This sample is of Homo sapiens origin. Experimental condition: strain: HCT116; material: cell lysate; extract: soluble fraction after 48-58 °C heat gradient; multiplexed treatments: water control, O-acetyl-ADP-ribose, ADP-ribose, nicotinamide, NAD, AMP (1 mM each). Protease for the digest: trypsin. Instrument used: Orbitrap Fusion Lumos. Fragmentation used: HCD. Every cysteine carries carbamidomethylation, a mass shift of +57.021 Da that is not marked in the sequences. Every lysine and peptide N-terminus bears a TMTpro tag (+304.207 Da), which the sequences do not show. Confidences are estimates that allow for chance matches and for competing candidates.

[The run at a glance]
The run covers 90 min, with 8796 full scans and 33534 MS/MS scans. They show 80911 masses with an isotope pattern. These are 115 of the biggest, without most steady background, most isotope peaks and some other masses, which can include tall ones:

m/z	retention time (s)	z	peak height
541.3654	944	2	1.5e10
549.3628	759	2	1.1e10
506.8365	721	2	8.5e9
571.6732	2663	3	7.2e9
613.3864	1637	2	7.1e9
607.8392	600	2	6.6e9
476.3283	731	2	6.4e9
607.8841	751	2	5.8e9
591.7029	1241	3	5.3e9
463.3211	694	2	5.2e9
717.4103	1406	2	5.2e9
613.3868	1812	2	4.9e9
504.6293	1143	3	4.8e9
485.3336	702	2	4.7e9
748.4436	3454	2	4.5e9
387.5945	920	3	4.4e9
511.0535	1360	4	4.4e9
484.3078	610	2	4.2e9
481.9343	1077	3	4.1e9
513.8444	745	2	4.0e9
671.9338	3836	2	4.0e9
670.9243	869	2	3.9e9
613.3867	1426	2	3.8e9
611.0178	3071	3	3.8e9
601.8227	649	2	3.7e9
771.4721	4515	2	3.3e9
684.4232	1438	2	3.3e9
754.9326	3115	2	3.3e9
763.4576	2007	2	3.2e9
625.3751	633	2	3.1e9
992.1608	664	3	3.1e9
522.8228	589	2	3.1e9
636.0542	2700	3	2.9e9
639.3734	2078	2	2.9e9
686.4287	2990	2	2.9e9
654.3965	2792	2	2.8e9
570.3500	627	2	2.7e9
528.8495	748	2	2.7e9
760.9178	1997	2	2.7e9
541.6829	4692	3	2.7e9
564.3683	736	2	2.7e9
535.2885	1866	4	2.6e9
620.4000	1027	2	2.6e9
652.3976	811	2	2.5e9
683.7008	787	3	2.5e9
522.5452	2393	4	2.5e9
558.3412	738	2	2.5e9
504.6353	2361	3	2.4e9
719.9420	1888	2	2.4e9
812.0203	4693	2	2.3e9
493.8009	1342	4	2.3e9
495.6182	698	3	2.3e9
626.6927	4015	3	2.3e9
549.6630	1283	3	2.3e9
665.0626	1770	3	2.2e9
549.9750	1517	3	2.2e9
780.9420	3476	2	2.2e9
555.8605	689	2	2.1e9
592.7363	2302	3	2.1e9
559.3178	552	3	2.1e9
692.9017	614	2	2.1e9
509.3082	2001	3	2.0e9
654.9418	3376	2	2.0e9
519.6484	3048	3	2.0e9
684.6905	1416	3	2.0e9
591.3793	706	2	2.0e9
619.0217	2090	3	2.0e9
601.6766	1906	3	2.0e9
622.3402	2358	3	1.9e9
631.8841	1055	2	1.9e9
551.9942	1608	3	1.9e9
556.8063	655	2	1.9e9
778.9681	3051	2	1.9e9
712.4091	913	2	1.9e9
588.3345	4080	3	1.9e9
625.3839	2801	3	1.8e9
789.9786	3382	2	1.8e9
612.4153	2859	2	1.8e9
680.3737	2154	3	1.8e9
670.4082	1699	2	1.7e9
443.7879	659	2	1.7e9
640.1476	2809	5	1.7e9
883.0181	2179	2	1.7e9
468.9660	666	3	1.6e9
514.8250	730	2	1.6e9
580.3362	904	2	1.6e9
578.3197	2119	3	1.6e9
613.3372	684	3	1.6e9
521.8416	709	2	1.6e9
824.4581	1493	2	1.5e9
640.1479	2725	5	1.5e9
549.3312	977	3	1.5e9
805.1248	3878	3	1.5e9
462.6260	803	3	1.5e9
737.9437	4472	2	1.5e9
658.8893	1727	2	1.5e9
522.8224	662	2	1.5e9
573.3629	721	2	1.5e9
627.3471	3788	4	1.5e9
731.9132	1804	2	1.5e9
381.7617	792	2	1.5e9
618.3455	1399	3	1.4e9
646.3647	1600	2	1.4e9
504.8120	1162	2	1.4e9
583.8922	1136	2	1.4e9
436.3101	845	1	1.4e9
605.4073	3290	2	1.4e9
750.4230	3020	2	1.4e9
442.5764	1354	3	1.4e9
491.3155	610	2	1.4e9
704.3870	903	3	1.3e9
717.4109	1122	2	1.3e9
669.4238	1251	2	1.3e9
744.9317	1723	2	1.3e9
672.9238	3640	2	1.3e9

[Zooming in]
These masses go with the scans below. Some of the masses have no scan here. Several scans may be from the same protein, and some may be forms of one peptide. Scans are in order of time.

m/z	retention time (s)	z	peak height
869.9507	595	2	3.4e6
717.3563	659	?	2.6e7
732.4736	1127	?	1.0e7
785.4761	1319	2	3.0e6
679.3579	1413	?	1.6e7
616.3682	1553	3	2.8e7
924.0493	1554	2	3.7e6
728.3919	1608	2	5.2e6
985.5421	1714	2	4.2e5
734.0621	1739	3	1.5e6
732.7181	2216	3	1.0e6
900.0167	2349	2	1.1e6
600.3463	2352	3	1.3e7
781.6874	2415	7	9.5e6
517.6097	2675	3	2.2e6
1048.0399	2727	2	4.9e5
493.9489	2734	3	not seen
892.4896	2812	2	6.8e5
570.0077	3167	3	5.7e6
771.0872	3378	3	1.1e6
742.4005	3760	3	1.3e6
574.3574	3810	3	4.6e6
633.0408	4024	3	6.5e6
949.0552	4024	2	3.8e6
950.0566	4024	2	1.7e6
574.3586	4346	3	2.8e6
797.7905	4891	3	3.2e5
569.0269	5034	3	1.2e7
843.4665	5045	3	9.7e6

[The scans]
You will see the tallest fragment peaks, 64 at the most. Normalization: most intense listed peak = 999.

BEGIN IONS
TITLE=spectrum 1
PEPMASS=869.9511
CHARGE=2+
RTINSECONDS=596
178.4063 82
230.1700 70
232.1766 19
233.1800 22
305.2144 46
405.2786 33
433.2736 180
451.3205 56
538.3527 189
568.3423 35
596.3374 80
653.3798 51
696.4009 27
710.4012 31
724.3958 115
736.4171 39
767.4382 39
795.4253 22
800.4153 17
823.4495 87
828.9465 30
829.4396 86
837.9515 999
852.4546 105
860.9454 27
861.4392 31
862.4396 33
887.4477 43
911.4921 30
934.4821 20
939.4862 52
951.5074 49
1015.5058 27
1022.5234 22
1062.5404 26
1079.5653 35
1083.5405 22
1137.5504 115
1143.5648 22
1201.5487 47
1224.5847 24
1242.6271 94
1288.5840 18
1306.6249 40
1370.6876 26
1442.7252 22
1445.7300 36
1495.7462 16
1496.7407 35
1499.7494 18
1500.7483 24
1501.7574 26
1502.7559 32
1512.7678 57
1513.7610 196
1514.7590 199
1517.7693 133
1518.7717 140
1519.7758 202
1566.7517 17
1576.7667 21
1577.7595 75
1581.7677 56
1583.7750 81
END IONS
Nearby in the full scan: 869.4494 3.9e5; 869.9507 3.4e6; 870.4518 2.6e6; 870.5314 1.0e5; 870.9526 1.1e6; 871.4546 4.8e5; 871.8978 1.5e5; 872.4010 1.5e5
Match: QYQQSM(+15.99)DSK - 99%
Source protein: Small acidic protein (SMAP, O00193)
Peak annotations: parent-CH4SO++ 837.9515, y2 538.3527, b1 433.2736, b7-CH4SO 1137.5504, b3 724.3958, b4 852.4546, y8-CH4SO 1242.6271, y5-CH4SO 823.4495, b2 596.3374, y1 451.3205, b5 939.4862, y3 653.3798, y6-CH4SO 951.5074, b7 1201.5487, intact tag 305.2144, y5 887.4477, y8 1306.6249, y4-CH4SO 736.4171, a2 568.3423, y7-CH4SO 1079.5653, a1 405.2786, parent-NH3++ 861.4392, a5 911.4921, y6 1015.5058, parent-H2O++ 860.9454, a3 696.4009, b8-CH4SO 1224.5847, b6-CH4SO 1022.5234, y7 1143.5648, b8 1288.5840, y4 800.4153

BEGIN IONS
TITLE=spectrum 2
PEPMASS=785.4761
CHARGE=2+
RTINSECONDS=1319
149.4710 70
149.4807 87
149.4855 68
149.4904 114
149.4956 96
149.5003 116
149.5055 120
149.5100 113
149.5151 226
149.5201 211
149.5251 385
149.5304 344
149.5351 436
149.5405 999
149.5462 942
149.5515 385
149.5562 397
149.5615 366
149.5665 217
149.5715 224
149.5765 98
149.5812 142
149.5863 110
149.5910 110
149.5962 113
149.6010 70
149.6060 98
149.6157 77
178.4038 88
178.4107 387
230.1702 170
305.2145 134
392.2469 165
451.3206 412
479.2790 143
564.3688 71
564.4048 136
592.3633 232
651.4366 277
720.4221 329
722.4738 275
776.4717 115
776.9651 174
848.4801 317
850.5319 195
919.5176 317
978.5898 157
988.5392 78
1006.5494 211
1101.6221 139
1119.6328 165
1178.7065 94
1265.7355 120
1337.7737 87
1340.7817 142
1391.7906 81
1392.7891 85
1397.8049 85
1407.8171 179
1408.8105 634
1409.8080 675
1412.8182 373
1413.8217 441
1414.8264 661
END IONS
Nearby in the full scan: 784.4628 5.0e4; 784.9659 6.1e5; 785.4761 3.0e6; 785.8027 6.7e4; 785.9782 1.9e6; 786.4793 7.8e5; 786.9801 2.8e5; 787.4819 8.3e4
Match: SSLQQASLK - 99%
Source protein: Stress-70 protein, mitochondrial (HSPA9, P38646)
Peak annotations: y1 451.3206, b4 720.4221, b5 848.4801, b6 919.5176, y3 651.4366, y4 722.4738, b3 592.3633, b7 1006.5494, y5 850.5319, parent-NH3++ 776.9651, b1 392.2469, b8 1119.6328, y6 978.5898, b2 479.2790, b8-H2O 1101.6221, y2 564.4048, intact tag 305.2145, parent-H2O++ 776.4717, y8 1178.7065, b7-H2O 988.5392, a3 564.3688

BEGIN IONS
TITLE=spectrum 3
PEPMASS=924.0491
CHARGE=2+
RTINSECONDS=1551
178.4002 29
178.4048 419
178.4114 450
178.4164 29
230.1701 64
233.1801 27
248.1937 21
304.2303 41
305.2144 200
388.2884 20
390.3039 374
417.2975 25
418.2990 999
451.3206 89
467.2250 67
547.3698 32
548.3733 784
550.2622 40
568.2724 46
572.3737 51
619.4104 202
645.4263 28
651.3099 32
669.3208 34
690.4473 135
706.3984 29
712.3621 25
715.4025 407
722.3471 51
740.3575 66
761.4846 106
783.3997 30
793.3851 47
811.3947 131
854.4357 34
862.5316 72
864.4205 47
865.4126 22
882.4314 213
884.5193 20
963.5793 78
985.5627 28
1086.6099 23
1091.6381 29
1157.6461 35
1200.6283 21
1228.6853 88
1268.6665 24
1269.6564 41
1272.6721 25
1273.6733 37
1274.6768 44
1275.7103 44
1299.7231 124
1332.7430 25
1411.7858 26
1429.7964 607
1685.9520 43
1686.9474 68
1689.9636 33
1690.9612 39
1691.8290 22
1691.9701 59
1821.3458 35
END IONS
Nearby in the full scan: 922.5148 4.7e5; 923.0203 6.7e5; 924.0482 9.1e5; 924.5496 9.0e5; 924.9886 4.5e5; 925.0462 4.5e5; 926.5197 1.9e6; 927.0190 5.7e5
Match: IPGPSQTTAAAPK - 99%
Source protein: Disco-interacting protein 2 homolog A (DIP2A, Q14689)
Peak annotations: b1 418.2990, y2 548.3733, y12 1429.7964, y12++ 715.4025, a1 390.3039, y3 619.4104, intact tag 305.2144, y4 690.4473, b11 1299.7231, y5 761.4846, y1 451.3206, b10 1228.6853, y7 963.5793, y6 862.5316, internal-PGPSQ 467.2250, b3 572.3737, internal-PGPSQT 568.2724, b9 1157.6461, y12-H2O++ 706.3984, y8 1091.6381, b7 985.5627, y12-H2O 1411.7858, y11 1332.7430, b8 1086.6099, b6 884.5193

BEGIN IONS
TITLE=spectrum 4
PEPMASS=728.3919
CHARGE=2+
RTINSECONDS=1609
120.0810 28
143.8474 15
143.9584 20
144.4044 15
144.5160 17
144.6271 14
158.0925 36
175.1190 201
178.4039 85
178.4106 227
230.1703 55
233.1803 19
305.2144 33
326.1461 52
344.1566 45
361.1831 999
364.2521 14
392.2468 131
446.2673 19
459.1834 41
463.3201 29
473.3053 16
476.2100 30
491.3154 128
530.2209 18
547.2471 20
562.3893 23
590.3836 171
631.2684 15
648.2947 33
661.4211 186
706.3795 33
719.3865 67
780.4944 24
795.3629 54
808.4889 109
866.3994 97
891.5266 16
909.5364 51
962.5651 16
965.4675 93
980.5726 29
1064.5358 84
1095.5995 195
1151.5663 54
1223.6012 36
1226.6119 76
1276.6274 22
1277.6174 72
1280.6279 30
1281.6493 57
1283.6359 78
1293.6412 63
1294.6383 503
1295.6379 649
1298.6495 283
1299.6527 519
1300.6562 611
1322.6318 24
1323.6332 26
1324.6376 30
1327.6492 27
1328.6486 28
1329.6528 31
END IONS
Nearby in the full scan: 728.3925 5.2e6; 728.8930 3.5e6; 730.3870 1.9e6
Match: SVVAFTADGER - 99%
Source protein: Stress-70 protein, mitochondrial (HSPA9, P38646)
Peak annotations: y3 361.1831, y1 175.1190, b8 1095.5995, b4 661.4211, b3 590.3836, b1 392.2468, b2 491.3154, b5 808.4889, y8 866.3994, y9 965.4675, y10 1064.5358, parent-H2O++ 719.3865, y7 795.3629, b6 909.5364, y3-NH3 344.1566, y4-NH3 459.1834, y1-NH3 158.0925, y6 648.2947, intact tag 305.2144, y4 476.2100, b7 980.5726, a2 463.3201, Imm-F 120.0810, a5 780.4944, a3 562.3893, y5 547.2471, y5-NH3 530.2209, b7-H2O 962.5651, b2-H2O 473.3053, b6-H2O 891.5266, y6-NH3 631.2684, a1 364.2521

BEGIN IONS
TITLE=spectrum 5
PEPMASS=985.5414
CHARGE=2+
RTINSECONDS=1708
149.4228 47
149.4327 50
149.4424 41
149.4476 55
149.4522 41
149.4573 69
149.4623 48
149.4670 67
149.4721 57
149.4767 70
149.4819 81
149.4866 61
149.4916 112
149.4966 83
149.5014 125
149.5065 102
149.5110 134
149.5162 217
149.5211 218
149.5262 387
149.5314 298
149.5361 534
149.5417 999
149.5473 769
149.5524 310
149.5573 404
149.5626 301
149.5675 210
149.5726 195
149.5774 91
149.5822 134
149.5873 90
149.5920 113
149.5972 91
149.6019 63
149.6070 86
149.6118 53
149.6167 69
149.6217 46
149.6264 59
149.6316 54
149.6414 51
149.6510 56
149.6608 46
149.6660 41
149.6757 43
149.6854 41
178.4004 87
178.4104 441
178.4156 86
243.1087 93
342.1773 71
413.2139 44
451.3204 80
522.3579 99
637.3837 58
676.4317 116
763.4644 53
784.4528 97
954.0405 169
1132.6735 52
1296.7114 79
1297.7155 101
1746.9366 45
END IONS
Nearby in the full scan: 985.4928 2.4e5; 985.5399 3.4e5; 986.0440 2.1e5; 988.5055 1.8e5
Match: NIM(+15.99)CPGLTSPGAK - 30%
Source protein: Malignant T-cell-amplified sequence 1 (MCTS1, Q9ULC4) (or a close relative), if the peptide is right
Peak annotations: y4 676.4317, y2 522.3579, y1 451.3204, y5 763.4644

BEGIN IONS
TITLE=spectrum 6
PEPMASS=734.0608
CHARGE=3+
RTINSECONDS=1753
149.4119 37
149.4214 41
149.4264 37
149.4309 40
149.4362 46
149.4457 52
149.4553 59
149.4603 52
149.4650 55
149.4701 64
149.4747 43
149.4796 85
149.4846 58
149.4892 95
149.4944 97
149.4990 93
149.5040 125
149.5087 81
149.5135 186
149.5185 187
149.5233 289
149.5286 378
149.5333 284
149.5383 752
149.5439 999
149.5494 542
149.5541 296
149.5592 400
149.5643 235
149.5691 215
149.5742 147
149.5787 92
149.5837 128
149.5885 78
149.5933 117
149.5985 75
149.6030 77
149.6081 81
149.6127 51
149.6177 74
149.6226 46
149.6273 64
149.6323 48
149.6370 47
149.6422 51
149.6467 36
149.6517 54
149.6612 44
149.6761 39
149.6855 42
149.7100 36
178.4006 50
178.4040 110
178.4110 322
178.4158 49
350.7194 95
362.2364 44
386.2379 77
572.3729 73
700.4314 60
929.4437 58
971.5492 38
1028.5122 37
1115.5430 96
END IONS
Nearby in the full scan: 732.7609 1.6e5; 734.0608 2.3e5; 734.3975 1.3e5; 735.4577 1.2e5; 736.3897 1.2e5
Match: GPLQAEALSVNESHVTSR as its M+1 isotope - 75%
Source protein: Golgin subfamily A member 1 (GOLGA1, Q92805), if the peptide is right
Peak annotations: y10 1115.5430, b3 572.3729, b4 700.4314, y8 929.4437, b1 362.2364, b7 971.5492, y9 1028.5122

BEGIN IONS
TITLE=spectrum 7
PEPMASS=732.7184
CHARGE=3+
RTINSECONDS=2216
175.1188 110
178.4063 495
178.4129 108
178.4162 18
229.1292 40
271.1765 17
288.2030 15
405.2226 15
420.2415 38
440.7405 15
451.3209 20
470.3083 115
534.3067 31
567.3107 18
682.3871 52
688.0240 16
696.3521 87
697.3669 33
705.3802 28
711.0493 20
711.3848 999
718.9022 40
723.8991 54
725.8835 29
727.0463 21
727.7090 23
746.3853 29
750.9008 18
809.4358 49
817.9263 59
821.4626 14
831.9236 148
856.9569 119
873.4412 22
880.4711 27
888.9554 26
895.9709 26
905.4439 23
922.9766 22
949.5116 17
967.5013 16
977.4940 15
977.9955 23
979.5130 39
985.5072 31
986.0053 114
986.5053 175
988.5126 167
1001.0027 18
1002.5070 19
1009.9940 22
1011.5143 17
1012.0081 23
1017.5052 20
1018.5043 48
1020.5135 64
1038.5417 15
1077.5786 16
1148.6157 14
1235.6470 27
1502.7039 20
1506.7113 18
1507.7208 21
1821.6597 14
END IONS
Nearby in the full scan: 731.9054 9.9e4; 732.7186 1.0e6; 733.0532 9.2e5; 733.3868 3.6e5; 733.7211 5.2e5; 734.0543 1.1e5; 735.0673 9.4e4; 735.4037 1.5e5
Match: DFELASAQQRPDM(+15.99)VLR - 99%
Source protein: TBC1 domain family member 20 (TBC1D20, Q96BZ9)
Peak annotations: parent-CH4SO+++ 711.3848, b12++ 831.9236, y15-CH4SO++ 856.9569, y4-CH4SO 470.3083, y1 175.1188, b3 696.3521, y6-CH4SO 682.3871, b4 809.4358, y13-CH4SO++ 718.9022, b1 420.2415, y4 534.3067, y6 746.3853, b10++ 725.8835, b5 880.4711, y15++ 888.9554, b15++ isotope 1012.0081, b13++ 905.4439, parent-NH3+++ 727.0463, b15-H2O++ 1002.5070, b2 567.3107, y13++ 750.9008, b15++ 1011.5143, y2-NH3 271.1765, b6 967.5013, b7 1038.5417, y2 288.2030

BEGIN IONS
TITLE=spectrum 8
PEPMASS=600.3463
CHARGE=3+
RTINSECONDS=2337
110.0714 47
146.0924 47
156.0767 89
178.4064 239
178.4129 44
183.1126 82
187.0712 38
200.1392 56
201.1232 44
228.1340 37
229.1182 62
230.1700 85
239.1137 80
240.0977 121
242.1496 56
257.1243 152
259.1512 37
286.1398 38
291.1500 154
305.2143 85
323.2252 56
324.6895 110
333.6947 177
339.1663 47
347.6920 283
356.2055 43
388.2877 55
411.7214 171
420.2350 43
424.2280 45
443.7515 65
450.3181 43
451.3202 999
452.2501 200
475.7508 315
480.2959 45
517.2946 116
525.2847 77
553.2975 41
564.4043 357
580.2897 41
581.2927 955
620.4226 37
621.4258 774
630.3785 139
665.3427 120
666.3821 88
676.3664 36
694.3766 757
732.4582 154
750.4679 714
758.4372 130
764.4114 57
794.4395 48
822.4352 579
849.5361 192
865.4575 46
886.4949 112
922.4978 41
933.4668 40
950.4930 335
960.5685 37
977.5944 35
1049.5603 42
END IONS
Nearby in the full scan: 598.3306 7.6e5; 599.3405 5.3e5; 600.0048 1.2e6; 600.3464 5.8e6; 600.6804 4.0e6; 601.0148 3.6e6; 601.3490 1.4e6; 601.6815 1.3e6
Match: M(+15.99)ELQQVEGLK - 99%
Source protein: RUN and FYVE domain-containing protein 1 (RUFY1, Q96T51)
Peak annotations: y1 451.3202, b2 581.2927, y3 621.4258, b3 694.3766, y4 750.4679, b4 822.4352, y2 564.4043, b5 950.4930, b1 452.2501, y5 849.5361, y4-H2O 732.4582, internal-QQ 257.1243, b3-CH4SO 630.3785, b4-CH4SO 758.4372, b2-CH4SO 517.2946, b5-CH4SO 886.4949, a3 666.3821, intact tag 305.2143, internal-VE 229.1182, internal-QV-CO 200.1392, internal-LQ 242.1496, a4 794.4395, y6-H2O++ 480.2959, internal-VE-CO 201.1232, b6 1049.5603, a5 922.4978, a2 553.2975, b5-NH3 933.4668, internal-VEG 286.1398, internal-EG 187.0712, y6-NH3 960.5685, internal-QV 228.1340, b3-H2O 676.3664, y6 977.5944

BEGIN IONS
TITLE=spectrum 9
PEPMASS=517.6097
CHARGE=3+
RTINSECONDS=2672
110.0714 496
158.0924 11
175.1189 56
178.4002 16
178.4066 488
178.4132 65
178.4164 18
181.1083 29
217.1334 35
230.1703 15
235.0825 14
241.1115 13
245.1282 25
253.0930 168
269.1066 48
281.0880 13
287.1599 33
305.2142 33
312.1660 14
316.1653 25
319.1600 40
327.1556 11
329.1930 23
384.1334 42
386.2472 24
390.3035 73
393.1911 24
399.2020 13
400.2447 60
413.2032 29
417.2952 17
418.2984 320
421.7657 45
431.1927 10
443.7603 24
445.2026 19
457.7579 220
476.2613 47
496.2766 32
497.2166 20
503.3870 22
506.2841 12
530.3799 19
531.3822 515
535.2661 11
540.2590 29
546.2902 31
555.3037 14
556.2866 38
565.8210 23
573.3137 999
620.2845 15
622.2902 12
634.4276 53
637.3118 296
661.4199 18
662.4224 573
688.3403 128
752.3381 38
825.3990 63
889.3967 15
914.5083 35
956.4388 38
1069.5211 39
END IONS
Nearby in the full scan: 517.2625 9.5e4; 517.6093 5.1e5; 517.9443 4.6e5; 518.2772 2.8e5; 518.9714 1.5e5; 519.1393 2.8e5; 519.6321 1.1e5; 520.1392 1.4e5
Match: IIMHDPFAM(+15.99)R - 99%
Source protein: Phosphoenolpyruvate carboxykinase [GTP], mitochondrial (PCK2, Q16822) (or a close relative)
Peak annotations: y5-CH4SO 573.3137, b3 662.4224, b2 531.3822, Imm-H 110.0714, b1 418.2984, y5 637.3118, b5++ 457.7579, internal-HD 253.0930, y6-CH4SO 688.3403, a1 390.3035, y7-CH4SO 825.3990, b4++ 400.2447, y1 175.1189, a3 634.4276, internal-MH 269.1066, y4-CH4SO 476.2613, internal-MHD 384.1334, y5++ 319.1600, y9-CH4SO 1069.5211, y6 752.3381, y8-CH4SO 956.4388, b5 914.5083, internal-PF-CO 217.1334, intact tag 305.2142, y5-CH4SO++ 287.1599, parent-CH4SO+++ 496.2766, y7-CH4SO++ 413.2032, y4 540.2590, internal-PFA 316.1653, internal-PF 245.1282, y3 393.1911, y3-CH4SO 329.1930, a2 503.3870, internal-IMHD 497.2166, y7++ 445.2026, y7 889.3967, y5-NH3 620.2845, internal-MH-CO 241.1115, b6++ 506.2841, y1-NH3 158.0924, internal-DPFA 431.1927

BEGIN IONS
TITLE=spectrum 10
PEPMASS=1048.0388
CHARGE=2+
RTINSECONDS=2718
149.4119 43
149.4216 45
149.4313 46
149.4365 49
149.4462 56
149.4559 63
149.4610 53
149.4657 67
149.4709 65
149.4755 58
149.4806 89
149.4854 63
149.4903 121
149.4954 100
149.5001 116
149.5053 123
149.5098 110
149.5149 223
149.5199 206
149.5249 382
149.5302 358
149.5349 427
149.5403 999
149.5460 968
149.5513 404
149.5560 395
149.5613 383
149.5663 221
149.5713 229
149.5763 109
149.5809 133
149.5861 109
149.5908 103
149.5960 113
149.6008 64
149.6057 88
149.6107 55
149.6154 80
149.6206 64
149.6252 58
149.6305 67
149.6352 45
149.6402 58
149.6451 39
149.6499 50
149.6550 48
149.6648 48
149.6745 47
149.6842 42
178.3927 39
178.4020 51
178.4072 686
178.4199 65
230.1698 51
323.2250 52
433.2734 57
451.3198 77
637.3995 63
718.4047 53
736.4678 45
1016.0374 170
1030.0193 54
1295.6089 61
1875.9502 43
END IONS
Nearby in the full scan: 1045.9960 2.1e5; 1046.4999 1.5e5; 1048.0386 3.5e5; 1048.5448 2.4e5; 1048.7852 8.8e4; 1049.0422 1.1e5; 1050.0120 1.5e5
Match: QGLDEM(+15.99)YSDVWK - 90%
Source protein: RUN and FYVE domain-containing protein 1 (RUFY1, Q96T51)
Peak annotations: parent-CH4SO++ 1016.0374, y1 451.3198, y2 637.3995, b9-CH4SO 1295.6089, b1 433.2734, b4 718.4047, y3 736.4678

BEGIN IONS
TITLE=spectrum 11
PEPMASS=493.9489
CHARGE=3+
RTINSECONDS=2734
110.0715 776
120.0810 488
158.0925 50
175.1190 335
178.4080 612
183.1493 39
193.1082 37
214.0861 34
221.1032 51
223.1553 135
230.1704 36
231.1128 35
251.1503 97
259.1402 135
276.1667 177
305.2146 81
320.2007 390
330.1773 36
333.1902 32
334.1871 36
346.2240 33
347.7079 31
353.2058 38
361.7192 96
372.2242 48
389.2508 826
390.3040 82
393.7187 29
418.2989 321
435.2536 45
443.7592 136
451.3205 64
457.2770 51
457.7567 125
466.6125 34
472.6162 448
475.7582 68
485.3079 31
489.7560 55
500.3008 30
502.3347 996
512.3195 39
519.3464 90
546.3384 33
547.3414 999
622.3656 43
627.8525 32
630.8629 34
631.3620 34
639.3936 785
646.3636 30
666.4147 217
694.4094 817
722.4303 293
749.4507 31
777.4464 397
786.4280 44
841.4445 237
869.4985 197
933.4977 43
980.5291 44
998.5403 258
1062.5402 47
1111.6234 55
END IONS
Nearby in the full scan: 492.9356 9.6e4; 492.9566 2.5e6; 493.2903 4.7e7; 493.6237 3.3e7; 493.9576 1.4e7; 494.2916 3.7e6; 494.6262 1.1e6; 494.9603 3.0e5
Match: LEFM(+15.99)HILTR - 99%
Source protein: Caspase-3 (CASP3, P42574)
Peak annotations: b2 547.3414, y4 502.3347, y3 389.2508, b3 694.4094, y5 639.3936, Imm-H 110.0715, Imm-F 120.0810, parent-CH4SO+++ 472.6162, b4-CH4SO 777.4464, y5++ 320.2007, y1 175.1190, b1 418.2989, y6-CH4SO 722.4303, y8-CH4SO 998.5403, b4 841.4445, a3 666.4147, y7-CH4SO 869.4985, y2 276.1667, internal-HI-CO 223.1553, y2-NH3 259.1402, internal-HI 251.1503, y6-CH4SO++ 361.7192, a2 519.3464, a1 390.3040, intact tag 305.2146, b5++ 489.7560, y1-NH3 158.0925, y3-NH3 372.2242, y8 1062.5402, y6 786.4280, y7 933.4977, y5-NH3 622.3656, y4-NH3 485.3079, y6++ 393.7187

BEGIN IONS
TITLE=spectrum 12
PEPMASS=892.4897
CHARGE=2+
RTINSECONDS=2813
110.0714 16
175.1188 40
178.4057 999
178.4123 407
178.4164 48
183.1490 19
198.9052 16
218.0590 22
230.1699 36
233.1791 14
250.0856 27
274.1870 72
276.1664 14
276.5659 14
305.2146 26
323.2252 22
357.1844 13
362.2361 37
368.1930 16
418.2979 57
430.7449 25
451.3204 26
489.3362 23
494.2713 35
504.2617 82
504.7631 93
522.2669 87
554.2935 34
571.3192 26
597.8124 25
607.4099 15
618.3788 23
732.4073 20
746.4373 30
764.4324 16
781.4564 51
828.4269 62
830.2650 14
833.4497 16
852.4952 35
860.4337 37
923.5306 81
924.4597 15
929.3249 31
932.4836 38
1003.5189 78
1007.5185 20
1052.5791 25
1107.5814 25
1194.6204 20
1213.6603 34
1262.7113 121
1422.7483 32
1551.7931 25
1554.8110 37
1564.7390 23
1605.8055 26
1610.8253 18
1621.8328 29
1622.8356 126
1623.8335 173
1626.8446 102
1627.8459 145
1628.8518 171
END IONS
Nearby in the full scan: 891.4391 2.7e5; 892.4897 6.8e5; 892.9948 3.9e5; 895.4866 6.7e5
Match: GCPLEAAPLPAEVR - 99%
Source protein: Disco-interacting protein 2 homolog A (DIP2A, Q14689)
Peak annotations: y12 1262.7113, b2 522.2669, b2-H2O 504.2617, y9 923.5306, b7 1003.5189, y2 274.1870, y7 781.4564, y1 175.1188, b6 932.4836, b1 362.2361, a2 494.2713, y8 852.4952, y5-NH3 554.2935, b9 1213.6603, y13 1422.7483, intact tag 305.2146, y5 571.3192, y10 1052.5791, b4 732.4073, y7-NH3 764.4324

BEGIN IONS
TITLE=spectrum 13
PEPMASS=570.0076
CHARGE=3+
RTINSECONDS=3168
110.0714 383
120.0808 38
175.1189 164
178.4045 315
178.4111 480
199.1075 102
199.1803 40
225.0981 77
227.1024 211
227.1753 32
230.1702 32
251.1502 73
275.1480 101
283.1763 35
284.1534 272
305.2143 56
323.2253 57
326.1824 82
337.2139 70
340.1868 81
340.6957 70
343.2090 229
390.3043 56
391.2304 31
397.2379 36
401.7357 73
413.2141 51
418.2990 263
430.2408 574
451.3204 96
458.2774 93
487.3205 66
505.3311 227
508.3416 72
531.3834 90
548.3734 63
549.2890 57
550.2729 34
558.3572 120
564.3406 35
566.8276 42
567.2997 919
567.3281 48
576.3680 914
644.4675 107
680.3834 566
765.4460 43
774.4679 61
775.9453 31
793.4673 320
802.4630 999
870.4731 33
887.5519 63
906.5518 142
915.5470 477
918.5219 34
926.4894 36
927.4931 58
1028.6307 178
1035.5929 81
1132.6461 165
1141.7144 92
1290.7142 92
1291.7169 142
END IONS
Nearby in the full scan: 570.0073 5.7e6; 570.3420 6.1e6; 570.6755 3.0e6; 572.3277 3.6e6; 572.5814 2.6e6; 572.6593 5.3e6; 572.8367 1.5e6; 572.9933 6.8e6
Match: ISAPELLLHSPAR - 99%
Source protein: Zinc finger protein 318 (ZNF318, Q5VUA4)
Peak annotations: b5 802.4630, y5 567.2997, b3 576.3680, y4 430.2408, y6 680.3834, b6 915.5470, Imm-H 110.0714, y7 793.4673, y5++ 284.1534, b1 418.2990, y3 343.2090, b2 505.3311, internal-PE 227.1024, b7 1028.6307, y10 1132.6461, y1 175.1189, y8 906.5518, y12 isotope 1291.7169, b3-H2O 558.3572, internal-PE-CO 199.1075, y5-H2O++ 275.1480, y12 1290.7142, b8 1141.7144, y3-NH3 326.1824, y9 1035.5929, internal-PEL 340.1868, internal-HS 225.0981, internal-LH 251.1502, y6++ 340.6957, b2-H2O 487.3205, a6 887.5519, a3 548.3734, a5 774.4679, y5-H2O 549.2890, intact tag 305.2143, a1 390.3043, y4-NH3 413.2141, y10++ isotope 567.3281, y10++ 566.8276, internal-LL-CO 199.1803, y7++ 397.2379, y5-NH3 550.2729, internal-LL 227.1753

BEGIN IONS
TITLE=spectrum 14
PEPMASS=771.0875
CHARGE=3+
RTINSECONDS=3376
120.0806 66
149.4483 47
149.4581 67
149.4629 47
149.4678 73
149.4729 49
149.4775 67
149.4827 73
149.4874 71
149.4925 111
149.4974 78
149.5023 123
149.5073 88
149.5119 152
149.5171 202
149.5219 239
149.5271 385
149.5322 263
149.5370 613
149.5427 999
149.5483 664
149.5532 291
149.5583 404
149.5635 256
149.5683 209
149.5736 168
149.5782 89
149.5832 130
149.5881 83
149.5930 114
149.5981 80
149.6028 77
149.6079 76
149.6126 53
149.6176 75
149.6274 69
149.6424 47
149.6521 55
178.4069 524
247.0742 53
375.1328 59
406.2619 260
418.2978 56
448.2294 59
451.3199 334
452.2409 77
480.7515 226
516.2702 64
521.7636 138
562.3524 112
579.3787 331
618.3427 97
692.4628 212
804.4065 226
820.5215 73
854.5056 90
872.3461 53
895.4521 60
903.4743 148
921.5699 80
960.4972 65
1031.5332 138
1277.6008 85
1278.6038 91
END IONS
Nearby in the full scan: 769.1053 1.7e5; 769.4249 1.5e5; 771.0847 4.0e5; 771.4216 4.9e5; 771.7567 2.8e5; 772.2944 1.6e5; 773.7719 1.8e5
Match: TPN(+0.98)GEVGAMDLTQLQK - 98%
Source protein: Golgin subfamily A member 1 (GOLGA1, Q92805)
Peak annotations: y1 451.3199, y2 579.3787, b1 406.2619, b5 804.4065, y3 692.4628, b6 903.4743, b8 1031.5332, y2-NH3 562.3524, b3 618.3427, b10 isotope 1278.6038, b10 1277.6008, y5 921.5699, y4 820.5215, b7 960.4972, internal-GAMD 375.1328

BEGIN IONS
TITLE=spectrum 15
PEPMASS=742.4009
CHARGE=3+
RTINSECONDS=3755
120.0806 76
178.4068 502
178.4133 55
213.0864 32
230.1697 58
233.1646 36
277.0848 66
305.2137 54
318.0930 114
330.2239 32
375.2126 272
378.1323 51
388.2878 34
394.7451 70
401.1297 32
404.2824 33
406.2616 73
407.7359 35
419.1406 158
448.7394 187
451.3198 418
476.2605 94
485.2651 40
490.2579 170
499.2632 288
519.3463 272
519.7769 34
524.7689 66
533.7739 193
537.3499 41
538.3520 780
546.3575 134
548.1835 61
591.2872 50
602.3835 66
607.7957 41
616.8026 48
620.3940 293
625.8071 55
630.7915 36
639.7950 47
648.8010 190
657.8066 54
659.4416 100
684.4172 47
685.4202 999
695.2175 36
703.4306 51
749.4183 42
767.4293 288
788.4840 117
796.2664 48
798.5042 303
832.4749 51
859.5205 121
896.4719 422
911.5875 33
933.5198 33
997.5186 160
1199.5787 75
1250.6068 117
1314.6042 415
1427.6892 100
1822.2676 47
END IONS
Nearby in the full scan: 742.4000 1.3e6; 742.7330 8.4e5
Match: TITM(+15.99)ETSDDLLFSK - 99%
Source protein: DnaJ homolog subfamily C member 13 (DNAJC13, O75165)
Peak annotations: y3 685.4202, y2 538.3520, b5 896.4719, y1 451.3198, b9 1314.6042, y4 798.5042, b3 620.3940, b4 767.4293, b2 519.3463, b6 997.5186, internal-TSDD 419.1406, b9-CH4SO 1250.6068, internal-SDD 318.0930, b10 1427.6892, Imm-F 120.0806, b8 1199.5787, b1 406.2616, internal-M(+15.99)E 277.0848, b3-H2O 602.3835, intact tag 305.2137, internal-TM(+15.99)E 378.1323, b5-CH4SO 832.4749, b4-CH4SO 703.4306, b4-H2O 749.4183, b6-CH4SO 933.5198, y5 911.5875

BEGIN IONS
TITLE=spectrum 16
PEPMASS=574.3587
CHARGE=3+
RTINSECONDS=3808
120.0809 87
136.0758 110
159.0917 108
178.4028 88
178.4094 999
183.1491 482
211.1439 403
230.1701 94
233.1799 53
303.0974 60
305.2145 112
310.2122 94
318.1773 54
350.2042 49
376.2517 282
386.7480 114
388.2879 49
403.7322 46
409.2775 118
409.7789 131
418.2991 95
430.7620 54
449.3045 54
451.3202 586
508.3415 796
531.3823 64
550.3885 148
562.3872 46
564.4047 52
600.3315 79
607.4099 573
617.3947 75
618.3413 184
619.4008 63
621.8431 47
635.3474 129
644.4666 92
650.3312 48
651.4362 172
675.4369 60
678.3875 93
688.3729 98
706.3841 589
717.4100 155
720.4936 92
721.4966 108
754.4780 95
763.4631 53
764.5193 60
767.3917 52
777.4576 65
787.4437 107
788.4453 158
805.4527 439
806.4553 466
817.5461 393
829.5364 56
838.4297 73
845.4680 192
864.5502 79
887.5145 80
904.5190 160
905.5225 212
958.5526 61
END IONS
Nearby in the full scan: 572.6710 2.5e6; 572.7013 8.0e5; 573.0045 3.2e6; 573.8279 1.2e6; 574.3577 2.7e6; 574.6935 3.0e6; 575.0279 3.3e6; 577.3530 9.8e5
Match: AW(+15.99)GAVVPLVGK - 75%
Source protein: CYFIP-related Rac1 interactor B (CYRIB, Q9NUQ9), if the peptide is right
Peak annotations: y2 508.3415, b4 706.3841, y1 451.3202, y3 607.4099, internal-PL-CO 183.1491, b5 805.4527, internal-PL 211.1439, y5 817.5461, b1 376.2517, b6 904.5190, b3 635.3474, y5++ 409.2775, intact tag 305.2145, Imm-W 159.0917, b5-H2O 787.4437, b4-H2O 688.3729, internal-VPL 310.2122, a4 678.3875, y4 720.4936, a5 777.4576

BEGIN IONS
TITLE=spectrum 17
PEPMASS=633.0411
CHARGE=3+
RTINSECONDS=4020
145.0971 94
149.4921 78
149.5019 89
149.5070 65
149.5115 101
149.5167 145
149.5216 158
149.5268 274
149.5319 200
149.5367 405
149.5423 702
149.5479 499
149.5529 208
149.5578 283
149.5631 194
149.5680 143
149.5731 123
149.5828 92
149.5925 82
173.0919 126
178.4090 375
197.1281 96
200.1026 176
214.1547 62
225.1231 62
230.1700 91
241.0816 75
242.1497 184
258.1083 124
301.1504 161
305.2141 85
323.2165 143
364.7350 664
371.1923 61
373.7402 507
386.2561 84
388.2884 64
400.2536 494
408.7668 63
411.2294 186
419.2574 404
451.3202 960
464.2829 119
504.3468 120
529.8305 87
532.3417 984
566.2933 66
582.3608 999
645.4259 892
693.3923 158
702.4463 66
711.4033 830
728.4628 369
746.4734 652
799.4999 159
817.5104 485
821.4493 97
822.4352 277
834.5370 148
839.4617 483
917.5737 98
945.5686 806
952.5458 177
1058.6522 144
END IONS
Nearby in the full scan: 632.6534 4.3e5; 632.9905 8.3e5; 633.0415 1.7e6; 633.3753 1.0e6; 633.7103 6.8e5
Match: NILTAQLQEMK - 99%
Source protein: Golgin subfamily A member 1 (GOLGA1, Q92805)
Peak annotations: y2 582.3608, b2 532.3417, y1 451.3202, b3 645.4259, y3 711.4033, b6 945.5686, b4 746.4734, b5 817.5104, y4 839.4617, b1 419.2574, b4-H2O 728.4628, y4-NH3 822.4352, y4-H2O++ 411.2294, internal-QL 242.1497, y5 952.5458, internal-AQ 200.1026, internal-TAQ 301.1504, b5-H2O 799.4999, y3-H2O 693.3923, b7 1058.6522, internal-TA 173.0919, internal-QE 258.1083, a2 504.3468, a6 917.5737, y4-H2O 821.4493, internal-TA-CO 145.0971, intact tag 305.2141, internal-QL-CO 214.1547, internal-LQE 371.1923

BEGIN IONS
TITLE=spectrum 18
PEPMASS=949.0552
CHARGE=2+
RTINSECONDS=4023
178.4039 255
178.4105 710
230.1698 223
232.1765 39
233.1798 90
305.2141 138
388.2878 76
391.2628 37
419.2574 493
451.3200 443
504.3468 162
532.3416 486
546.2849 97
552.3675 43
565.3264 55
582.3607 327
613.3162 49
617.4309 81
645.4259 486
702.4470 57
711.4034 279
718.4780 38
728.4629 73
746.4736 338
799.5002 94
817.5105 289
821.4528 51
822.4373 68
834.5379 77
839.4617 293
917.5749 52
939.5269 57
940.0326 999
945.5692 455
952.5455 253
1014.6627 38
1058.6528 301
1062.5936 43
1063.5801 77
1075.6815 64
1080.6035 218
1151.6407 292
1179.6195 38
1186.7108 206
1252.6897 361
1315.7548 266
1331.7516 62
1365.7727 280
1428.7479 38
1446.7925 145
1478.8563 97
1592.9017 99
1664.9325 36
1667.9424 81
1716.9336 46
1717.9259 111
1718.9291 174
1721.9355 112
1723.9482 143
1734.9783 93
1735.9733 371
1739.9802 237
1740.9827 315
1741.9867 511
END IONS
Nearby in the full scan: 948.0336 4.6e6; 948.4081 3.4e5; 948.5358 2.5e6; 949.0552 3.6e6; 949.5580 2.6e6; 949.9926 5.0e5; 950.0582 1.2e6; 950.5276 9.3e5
The same neutral mass as scan 17, at another charge and at about the same time. The peaks in common include scan 17's b5, b6, b7, y1, y2, y3, y4 and y5.
Match: NILTAQLQEMK - 99%
Source protein: Golgin subfamily A member 1 (GOLGA1, Q92805)
Peak annotations: b1 419.2574, b3 645.4259, b2 532.3416, b6 945.5692, y1 451.3200, y8 1252.6897, b4 746.4736, y2 582.3607, b7 1058.6528, y4 839.4617, y7 1151.6407, b5 817.5105, y9 1365.7727, y3 711.4034, b9 1315.7548, y5 952.5455, y6 1080.6035, b8 1186.7108, a2 504.3468, b10 1446.7925, intact tag 305.2141, y10 1478.8563, b5-H2O 799.5002, a3 617.4309, y6-NH3 1063.5801, b4-H2O 728.4629, y4-NH3 822.4373, a6 917.5749, y4-H2O 821.4528, y6-H2O 1062.5936, a4 718.4780, a1 391.2628

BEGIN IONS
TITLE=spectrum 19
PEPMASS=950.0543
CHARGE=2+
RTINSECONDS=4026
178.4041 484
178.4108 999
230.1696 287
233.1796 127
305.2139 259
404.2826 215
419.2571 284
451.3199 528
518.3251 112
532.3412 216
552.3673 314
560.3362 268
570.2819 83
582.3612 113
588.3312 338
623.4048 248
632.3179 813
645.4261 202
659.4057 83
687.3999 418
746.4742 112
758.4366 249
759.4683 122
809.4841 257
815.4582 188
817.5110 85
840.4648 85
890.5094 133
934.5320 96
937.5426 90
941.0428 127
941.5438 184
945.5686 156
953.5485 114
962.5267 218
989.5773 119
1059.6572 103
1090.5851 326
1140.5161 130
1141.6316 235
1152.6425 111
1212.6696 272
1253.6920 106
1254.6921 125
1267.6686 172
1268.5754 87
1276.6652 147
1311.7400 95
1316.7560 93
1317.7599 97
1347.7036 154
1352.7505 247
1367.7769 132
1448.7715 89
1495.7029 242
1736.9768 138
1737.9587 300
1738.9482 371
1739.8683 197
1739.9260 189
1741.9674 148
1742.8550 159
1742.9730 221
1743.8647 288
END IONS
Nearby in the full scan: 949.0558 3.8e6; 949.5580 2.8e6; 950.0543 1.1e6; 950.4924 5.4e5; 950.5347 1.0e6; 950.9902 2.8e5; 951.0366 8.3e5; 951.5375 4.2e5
Match: NILTAQLQ(+0.98)EMK as its M+1 isotope - 85%
Source protein: Golgin subfamily A member 1 (GOLGA1, Q92805)
Peak annotations: y1 451.3199, b1 419.2571, intact tag 305.2139, b2 532.3412, b3 645.4261, parent-NH3++ isotope 941.5438, b6 945.5686, parent-NH3++ 941.0428, y2 582.3612, b4 746.4742, b5 817.5110

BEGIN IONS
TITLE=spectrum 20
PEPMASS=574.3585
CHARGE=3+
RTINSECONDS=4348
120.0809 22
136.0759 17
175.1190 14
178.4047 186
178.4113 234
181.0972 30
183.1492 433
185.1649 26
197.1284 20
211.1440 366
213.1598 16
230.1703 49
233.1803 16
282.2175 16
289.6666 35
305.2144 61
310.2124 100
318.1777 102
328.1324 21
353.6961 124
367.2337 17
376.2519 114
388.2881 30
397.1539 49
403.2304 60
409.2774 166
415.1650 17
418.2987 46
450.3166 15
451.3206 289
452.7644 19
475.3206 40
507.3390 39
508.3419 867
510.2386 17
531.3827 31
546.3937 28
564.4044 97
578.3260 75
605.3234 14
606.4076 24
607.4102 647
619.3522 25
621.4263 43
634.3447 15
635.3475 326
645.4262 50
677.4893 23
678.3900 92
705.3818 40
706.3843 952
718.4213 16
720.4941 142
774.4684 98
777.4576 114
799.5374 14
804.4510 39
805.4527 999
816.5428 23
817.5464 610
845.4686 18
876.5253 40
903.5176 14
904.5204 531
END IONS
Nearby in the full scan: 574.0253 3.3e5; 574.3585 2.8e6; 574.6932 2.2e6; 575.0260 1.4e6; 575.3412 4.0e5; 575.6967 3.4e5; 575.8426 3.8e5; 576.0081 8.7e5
Match: AW(+15.99)GAVVPLVGK - 90%
Source protein: CYFIP-related Rac1 interactor B (CYRIB, Q9NUQ9)
Peak annotations: b5 805.4527, b4 706.3843, y2 508.3419, y3 607.4102, y5 817.5464, b6 904.5204, internal-PL-CO 183.1492, internal-PL 211.1440, b3 635.3475, y1 451.3206, y5++ 409.2774, y4 720.4941, a5 777.4576, b1 376.2519, internal-VPL 310.2124, a4 678.3900, b2 578.3260, intact tag 305.2144, a6 876.5253, internal-LV-CO 185.1649, internal-VP 197.1284, internal-AVVP 367.2337, internal-LV 213.1598

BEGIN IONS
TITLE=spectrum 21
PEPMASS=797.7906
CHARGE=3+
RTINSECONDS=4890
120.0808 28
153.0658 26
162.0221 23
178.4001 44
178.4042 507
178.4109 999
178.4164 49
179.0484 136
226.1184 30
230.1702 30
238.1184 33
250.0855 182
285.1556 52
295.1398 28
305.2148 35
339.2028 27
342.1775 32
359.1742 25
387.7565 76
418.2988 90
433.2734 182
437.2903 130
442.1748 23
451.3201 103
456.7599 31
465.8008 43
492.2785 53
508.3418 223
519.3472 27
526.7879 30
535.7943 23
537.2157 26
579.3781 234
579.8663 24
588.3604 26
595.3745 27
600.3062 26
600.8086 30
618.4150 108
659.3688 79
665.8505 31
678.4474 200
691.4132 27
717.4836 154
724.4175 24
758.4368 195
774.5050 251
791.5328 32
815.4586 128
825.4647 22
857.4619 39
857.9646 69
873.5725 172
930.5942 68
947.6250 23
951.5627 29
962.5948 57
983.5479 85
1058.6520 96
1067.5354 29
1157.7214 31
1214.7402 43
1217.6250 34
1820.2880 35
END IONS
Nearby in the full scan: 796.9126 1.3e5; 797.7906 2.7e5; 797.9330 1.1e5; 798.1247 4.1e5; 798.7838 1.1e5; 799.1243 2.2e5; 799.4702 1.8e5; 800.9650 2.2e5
Match: QPEVGPASM(+15.99)IVGNLVAGK - 99%
Source protein: Disco-interacting protein 2 homolog A (DIP2A, Q14689)
Peak annotations: y5-NH3 774.5050, y3 579.3781, y2 508.3418, y4 678.4474, b4 758.4368, b1 433.2734, b5 815.4586, y1 451.3201, b7 983.5479, b3 659.3688, y5-NH3++ 387.7565, y7 962.5948, internal-GNL 285.1556, intact tag 305.2148, b9 1217.6250, y5 791.5328, y9-NH3 1157.7214, internal-GPA 226.1184

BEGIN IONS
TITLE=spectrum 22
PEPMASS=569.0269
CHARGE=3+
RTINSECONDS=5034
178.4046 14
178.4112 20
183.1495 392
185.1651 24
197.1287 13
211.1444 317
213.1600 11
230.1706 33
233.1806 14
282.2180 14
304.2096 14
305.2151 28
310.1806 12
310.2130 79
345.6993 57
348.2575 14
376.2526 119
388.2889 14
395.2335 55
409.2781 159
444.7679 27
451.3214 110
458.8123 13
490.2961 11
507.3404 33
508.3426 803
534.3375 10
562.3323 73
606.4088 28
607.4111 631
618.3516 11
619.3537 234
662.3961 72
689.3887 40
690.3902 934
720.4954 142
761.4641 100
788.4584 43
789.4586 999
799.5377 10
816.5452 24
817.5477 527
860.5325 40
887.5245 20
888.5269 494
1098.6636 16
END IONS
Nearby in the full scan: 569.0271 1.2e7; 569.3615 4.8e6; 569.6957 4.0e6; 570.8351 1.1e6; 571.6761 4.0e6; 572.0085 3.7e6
Relative to scan 20, this peptide measures about 15.99 Da lighter. Recurring here: scan 20's b1, y1, y2, y3, y4, y5 and y5++. Shifted by that mass: that scan's b2 to 562.3323, b3 to 619.3537, b4 to 690.3902, b5 to 789.4586, b6 to 888.5269.
Match: AWGAVVPLVGK - 99%
Source protein: CYFIP-related Rac1 interactor B (CYRIB, Q9NUQ9)
Peak annotations: b5 789.4586, b4 690.3902, y2 508.3426, y3 607.4111, y5 817.5477, b6 888.5269, internal-PL-CO 183.1495, internal-PL 211.1444, b3 619.3537, y5++ 409.2781, y4 720.4954, b1 376.2526, y1 451.3214, a5 761.4641, internal-VPL 310.2130, b2 562.3323, a4 662.3961, a6 860.5325, intact tag 305.2151, internal-LV-CO 185.1651, b8 1098.6636, a1 348.2575, y3++ 304.2096, internal-VP 197.1287, y6++ 458.8123, internal-LV 213.1600, a2 534.3375

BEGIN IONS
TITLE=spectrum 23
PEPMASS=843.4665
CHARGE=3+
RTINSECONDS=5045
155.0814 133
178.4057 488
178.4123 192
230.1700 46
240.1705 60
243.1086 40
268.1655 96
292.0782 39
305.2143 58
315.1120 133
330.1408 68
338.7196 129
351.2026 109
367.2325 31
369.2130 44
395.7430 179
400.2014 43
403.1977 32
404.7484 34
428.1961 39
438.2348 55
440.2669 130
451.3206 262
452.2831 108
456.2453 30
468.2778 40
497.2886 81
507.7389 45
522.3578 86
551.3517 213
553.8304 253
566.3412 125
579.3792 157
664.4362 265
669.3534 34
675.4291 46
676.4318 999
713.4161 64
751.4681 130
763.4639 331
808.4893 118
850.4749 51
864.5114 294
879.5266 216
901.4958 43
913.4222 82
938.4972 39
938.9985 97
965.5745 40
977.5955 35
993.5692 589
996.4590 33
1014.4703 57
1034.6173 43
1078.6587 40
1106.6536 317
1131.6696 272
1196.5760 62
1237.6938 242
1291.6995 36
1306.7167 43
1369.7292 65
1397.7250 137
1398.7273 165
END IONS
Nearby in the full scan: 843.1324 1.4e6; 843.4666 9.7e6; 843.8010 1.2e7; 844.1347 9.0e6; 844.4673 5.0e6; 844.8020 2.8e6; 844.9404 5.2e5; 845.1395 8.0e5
Match: FVLSGANIMCPGLTSPGAK - 99%
Source protein: Malignant T-cell-amplified sequence 1 (MCTS1, Q9ULC4) (or a close relative)
Peak annotations: y4 676.4318, b7 993.5692, y5 763.4639, b8 1106.6536, y6 864.5114, y9 1131.6696, b3 664.4362, y1 451.3206, b9 1237.6938, b6 879.5266, b2 551.3517, b10 isotope 1398.7273, y3 579.3792, b10 1397.7250, internal-PG 155.0814, internal-CPG 315.1120, b4 751.4681, y4++ 338.7196, y9++ 566.3412, b5 808.4893, b1 452.2831, internal-PGL 268.1655, y2 522.3578, internal-SGAN 330.1408, a10 1369.7292, intact tag 305.2143, internal-PGLT 369.2130, y8 1034.6173, a7 965.5745, internal-GAN 243.1086, a8 1078.6587, internal-CPGL 428.1961, internal-MC 292.0782, y10 1291.6995, y7 977.5955, internal-PGLTS 456.2453

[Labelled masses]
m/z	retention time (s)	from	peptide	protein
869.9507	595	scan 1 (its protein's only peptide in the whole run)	QYQQSM(+15.99)DSK	SMAP (rests on one peptide)
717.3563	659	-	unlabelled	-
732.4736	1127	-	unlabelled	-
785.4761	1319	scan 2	SSLQQASLK	HSPA9
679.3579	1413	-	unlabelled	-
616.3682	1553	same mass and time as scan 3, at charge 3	IPGPSQTTAAAPK	DIP2A
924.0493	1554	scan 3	IPGPSQTTAAAPK	DIP2A
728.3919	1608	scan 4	SVVAFTADGER	HSPA9
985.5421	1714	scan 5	NIM(+15.99)CPGLTSPGAK (only a guess)	MCTS1 (or a close relative), if the peptide is right
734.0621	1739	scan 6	GPLQAEALSVNESHVTSR as its M+1 isotope (uncertain)	GOLGA1, if the peptide is right
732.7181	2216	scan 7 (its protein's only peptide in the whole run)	DFELASAQQRPDM(+15.99)VLR	TBC1D20 (rests on one peptide)
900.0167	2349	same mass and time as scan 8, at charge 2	M(+15.99)ELQQVEGLK	RUFY1
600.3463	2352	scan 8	M(+15.99)ELQQVEGLK	RUFY1
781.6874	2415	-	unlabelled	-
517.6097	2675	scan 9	IIMHDPFAM(+15.99)R	PCK2 (or a close relative)
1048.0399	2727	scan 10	QGLDEM(+15.99)YSDVWK	RUFY1
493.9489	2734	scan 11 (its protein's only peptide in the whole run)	LEFM(+15.99)HILTR	CASP3 (rests on one peptide)
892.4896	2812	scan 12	GCPLEAAPLPAEVR	DIP2A
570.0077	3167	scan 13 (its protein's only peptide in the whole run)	ISAPELLLHSPAR	ZNF318 (rests on one peptide)
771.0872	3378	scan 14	TPN(+0.98)GEVGAMDLTQLQK	GOLGA1
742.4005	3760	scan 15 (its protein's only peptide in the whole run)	TITM(+15.99)ETSDDLLFSK	DNAJC13 (rests on one peptide)
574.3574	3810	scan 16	AW(+15.99)GAVVPLVGK (uncertain)	CYRIB, if the peptide is right
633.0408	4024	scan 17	NILTAQLQEMK	GOLGA1
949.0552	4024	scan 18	NILTAQLQEMK	GOLGA1
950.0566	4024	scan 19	NILTAQLQ(+0.98)EMK as its M+1 isotope	GOLGA1
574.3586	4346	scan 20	AW(+15.99)GAVVPLVGK	CYRIB
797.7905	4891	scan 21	QPEVGPASM(+15.99)IVGNLVAGK	DIP2A
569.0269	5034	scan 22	AWGAVVPLVGK	CYRIB
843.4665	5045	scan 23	FVLSGANIMCPGLTSPGAK	MCTS1 (or a close relative)

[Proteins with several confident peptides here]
- Scans 2 and 4: 2 peptides of Stress-70 protein, mitochondrial (HSPA9, P38646). These scans cover residues 89-99 and 638-646 of its 679 residues.
- Scans 3, 12 and 21: 3 peptides of Disco-interacting protein 2 homolog A (DIP2A, Q14689). These scans cover residues 5-18, 66-78 and 945-962 of its 1571 residues.
- Scans 8 and 10: 2 peptides of RUN and FYVE domain-containing protein 1 (RUFY1, Q96T51). These scans cover residues 394-405 and 577-586 of its 708 residues.
- Scans 14, 17, 18 and 19: 2 peptides of Golgin subfamily A member 1 (GOLGA1, Q92805). These scans cover residues 147-157 and 606-621 of its 767 residues. Scan 6 may belong here too.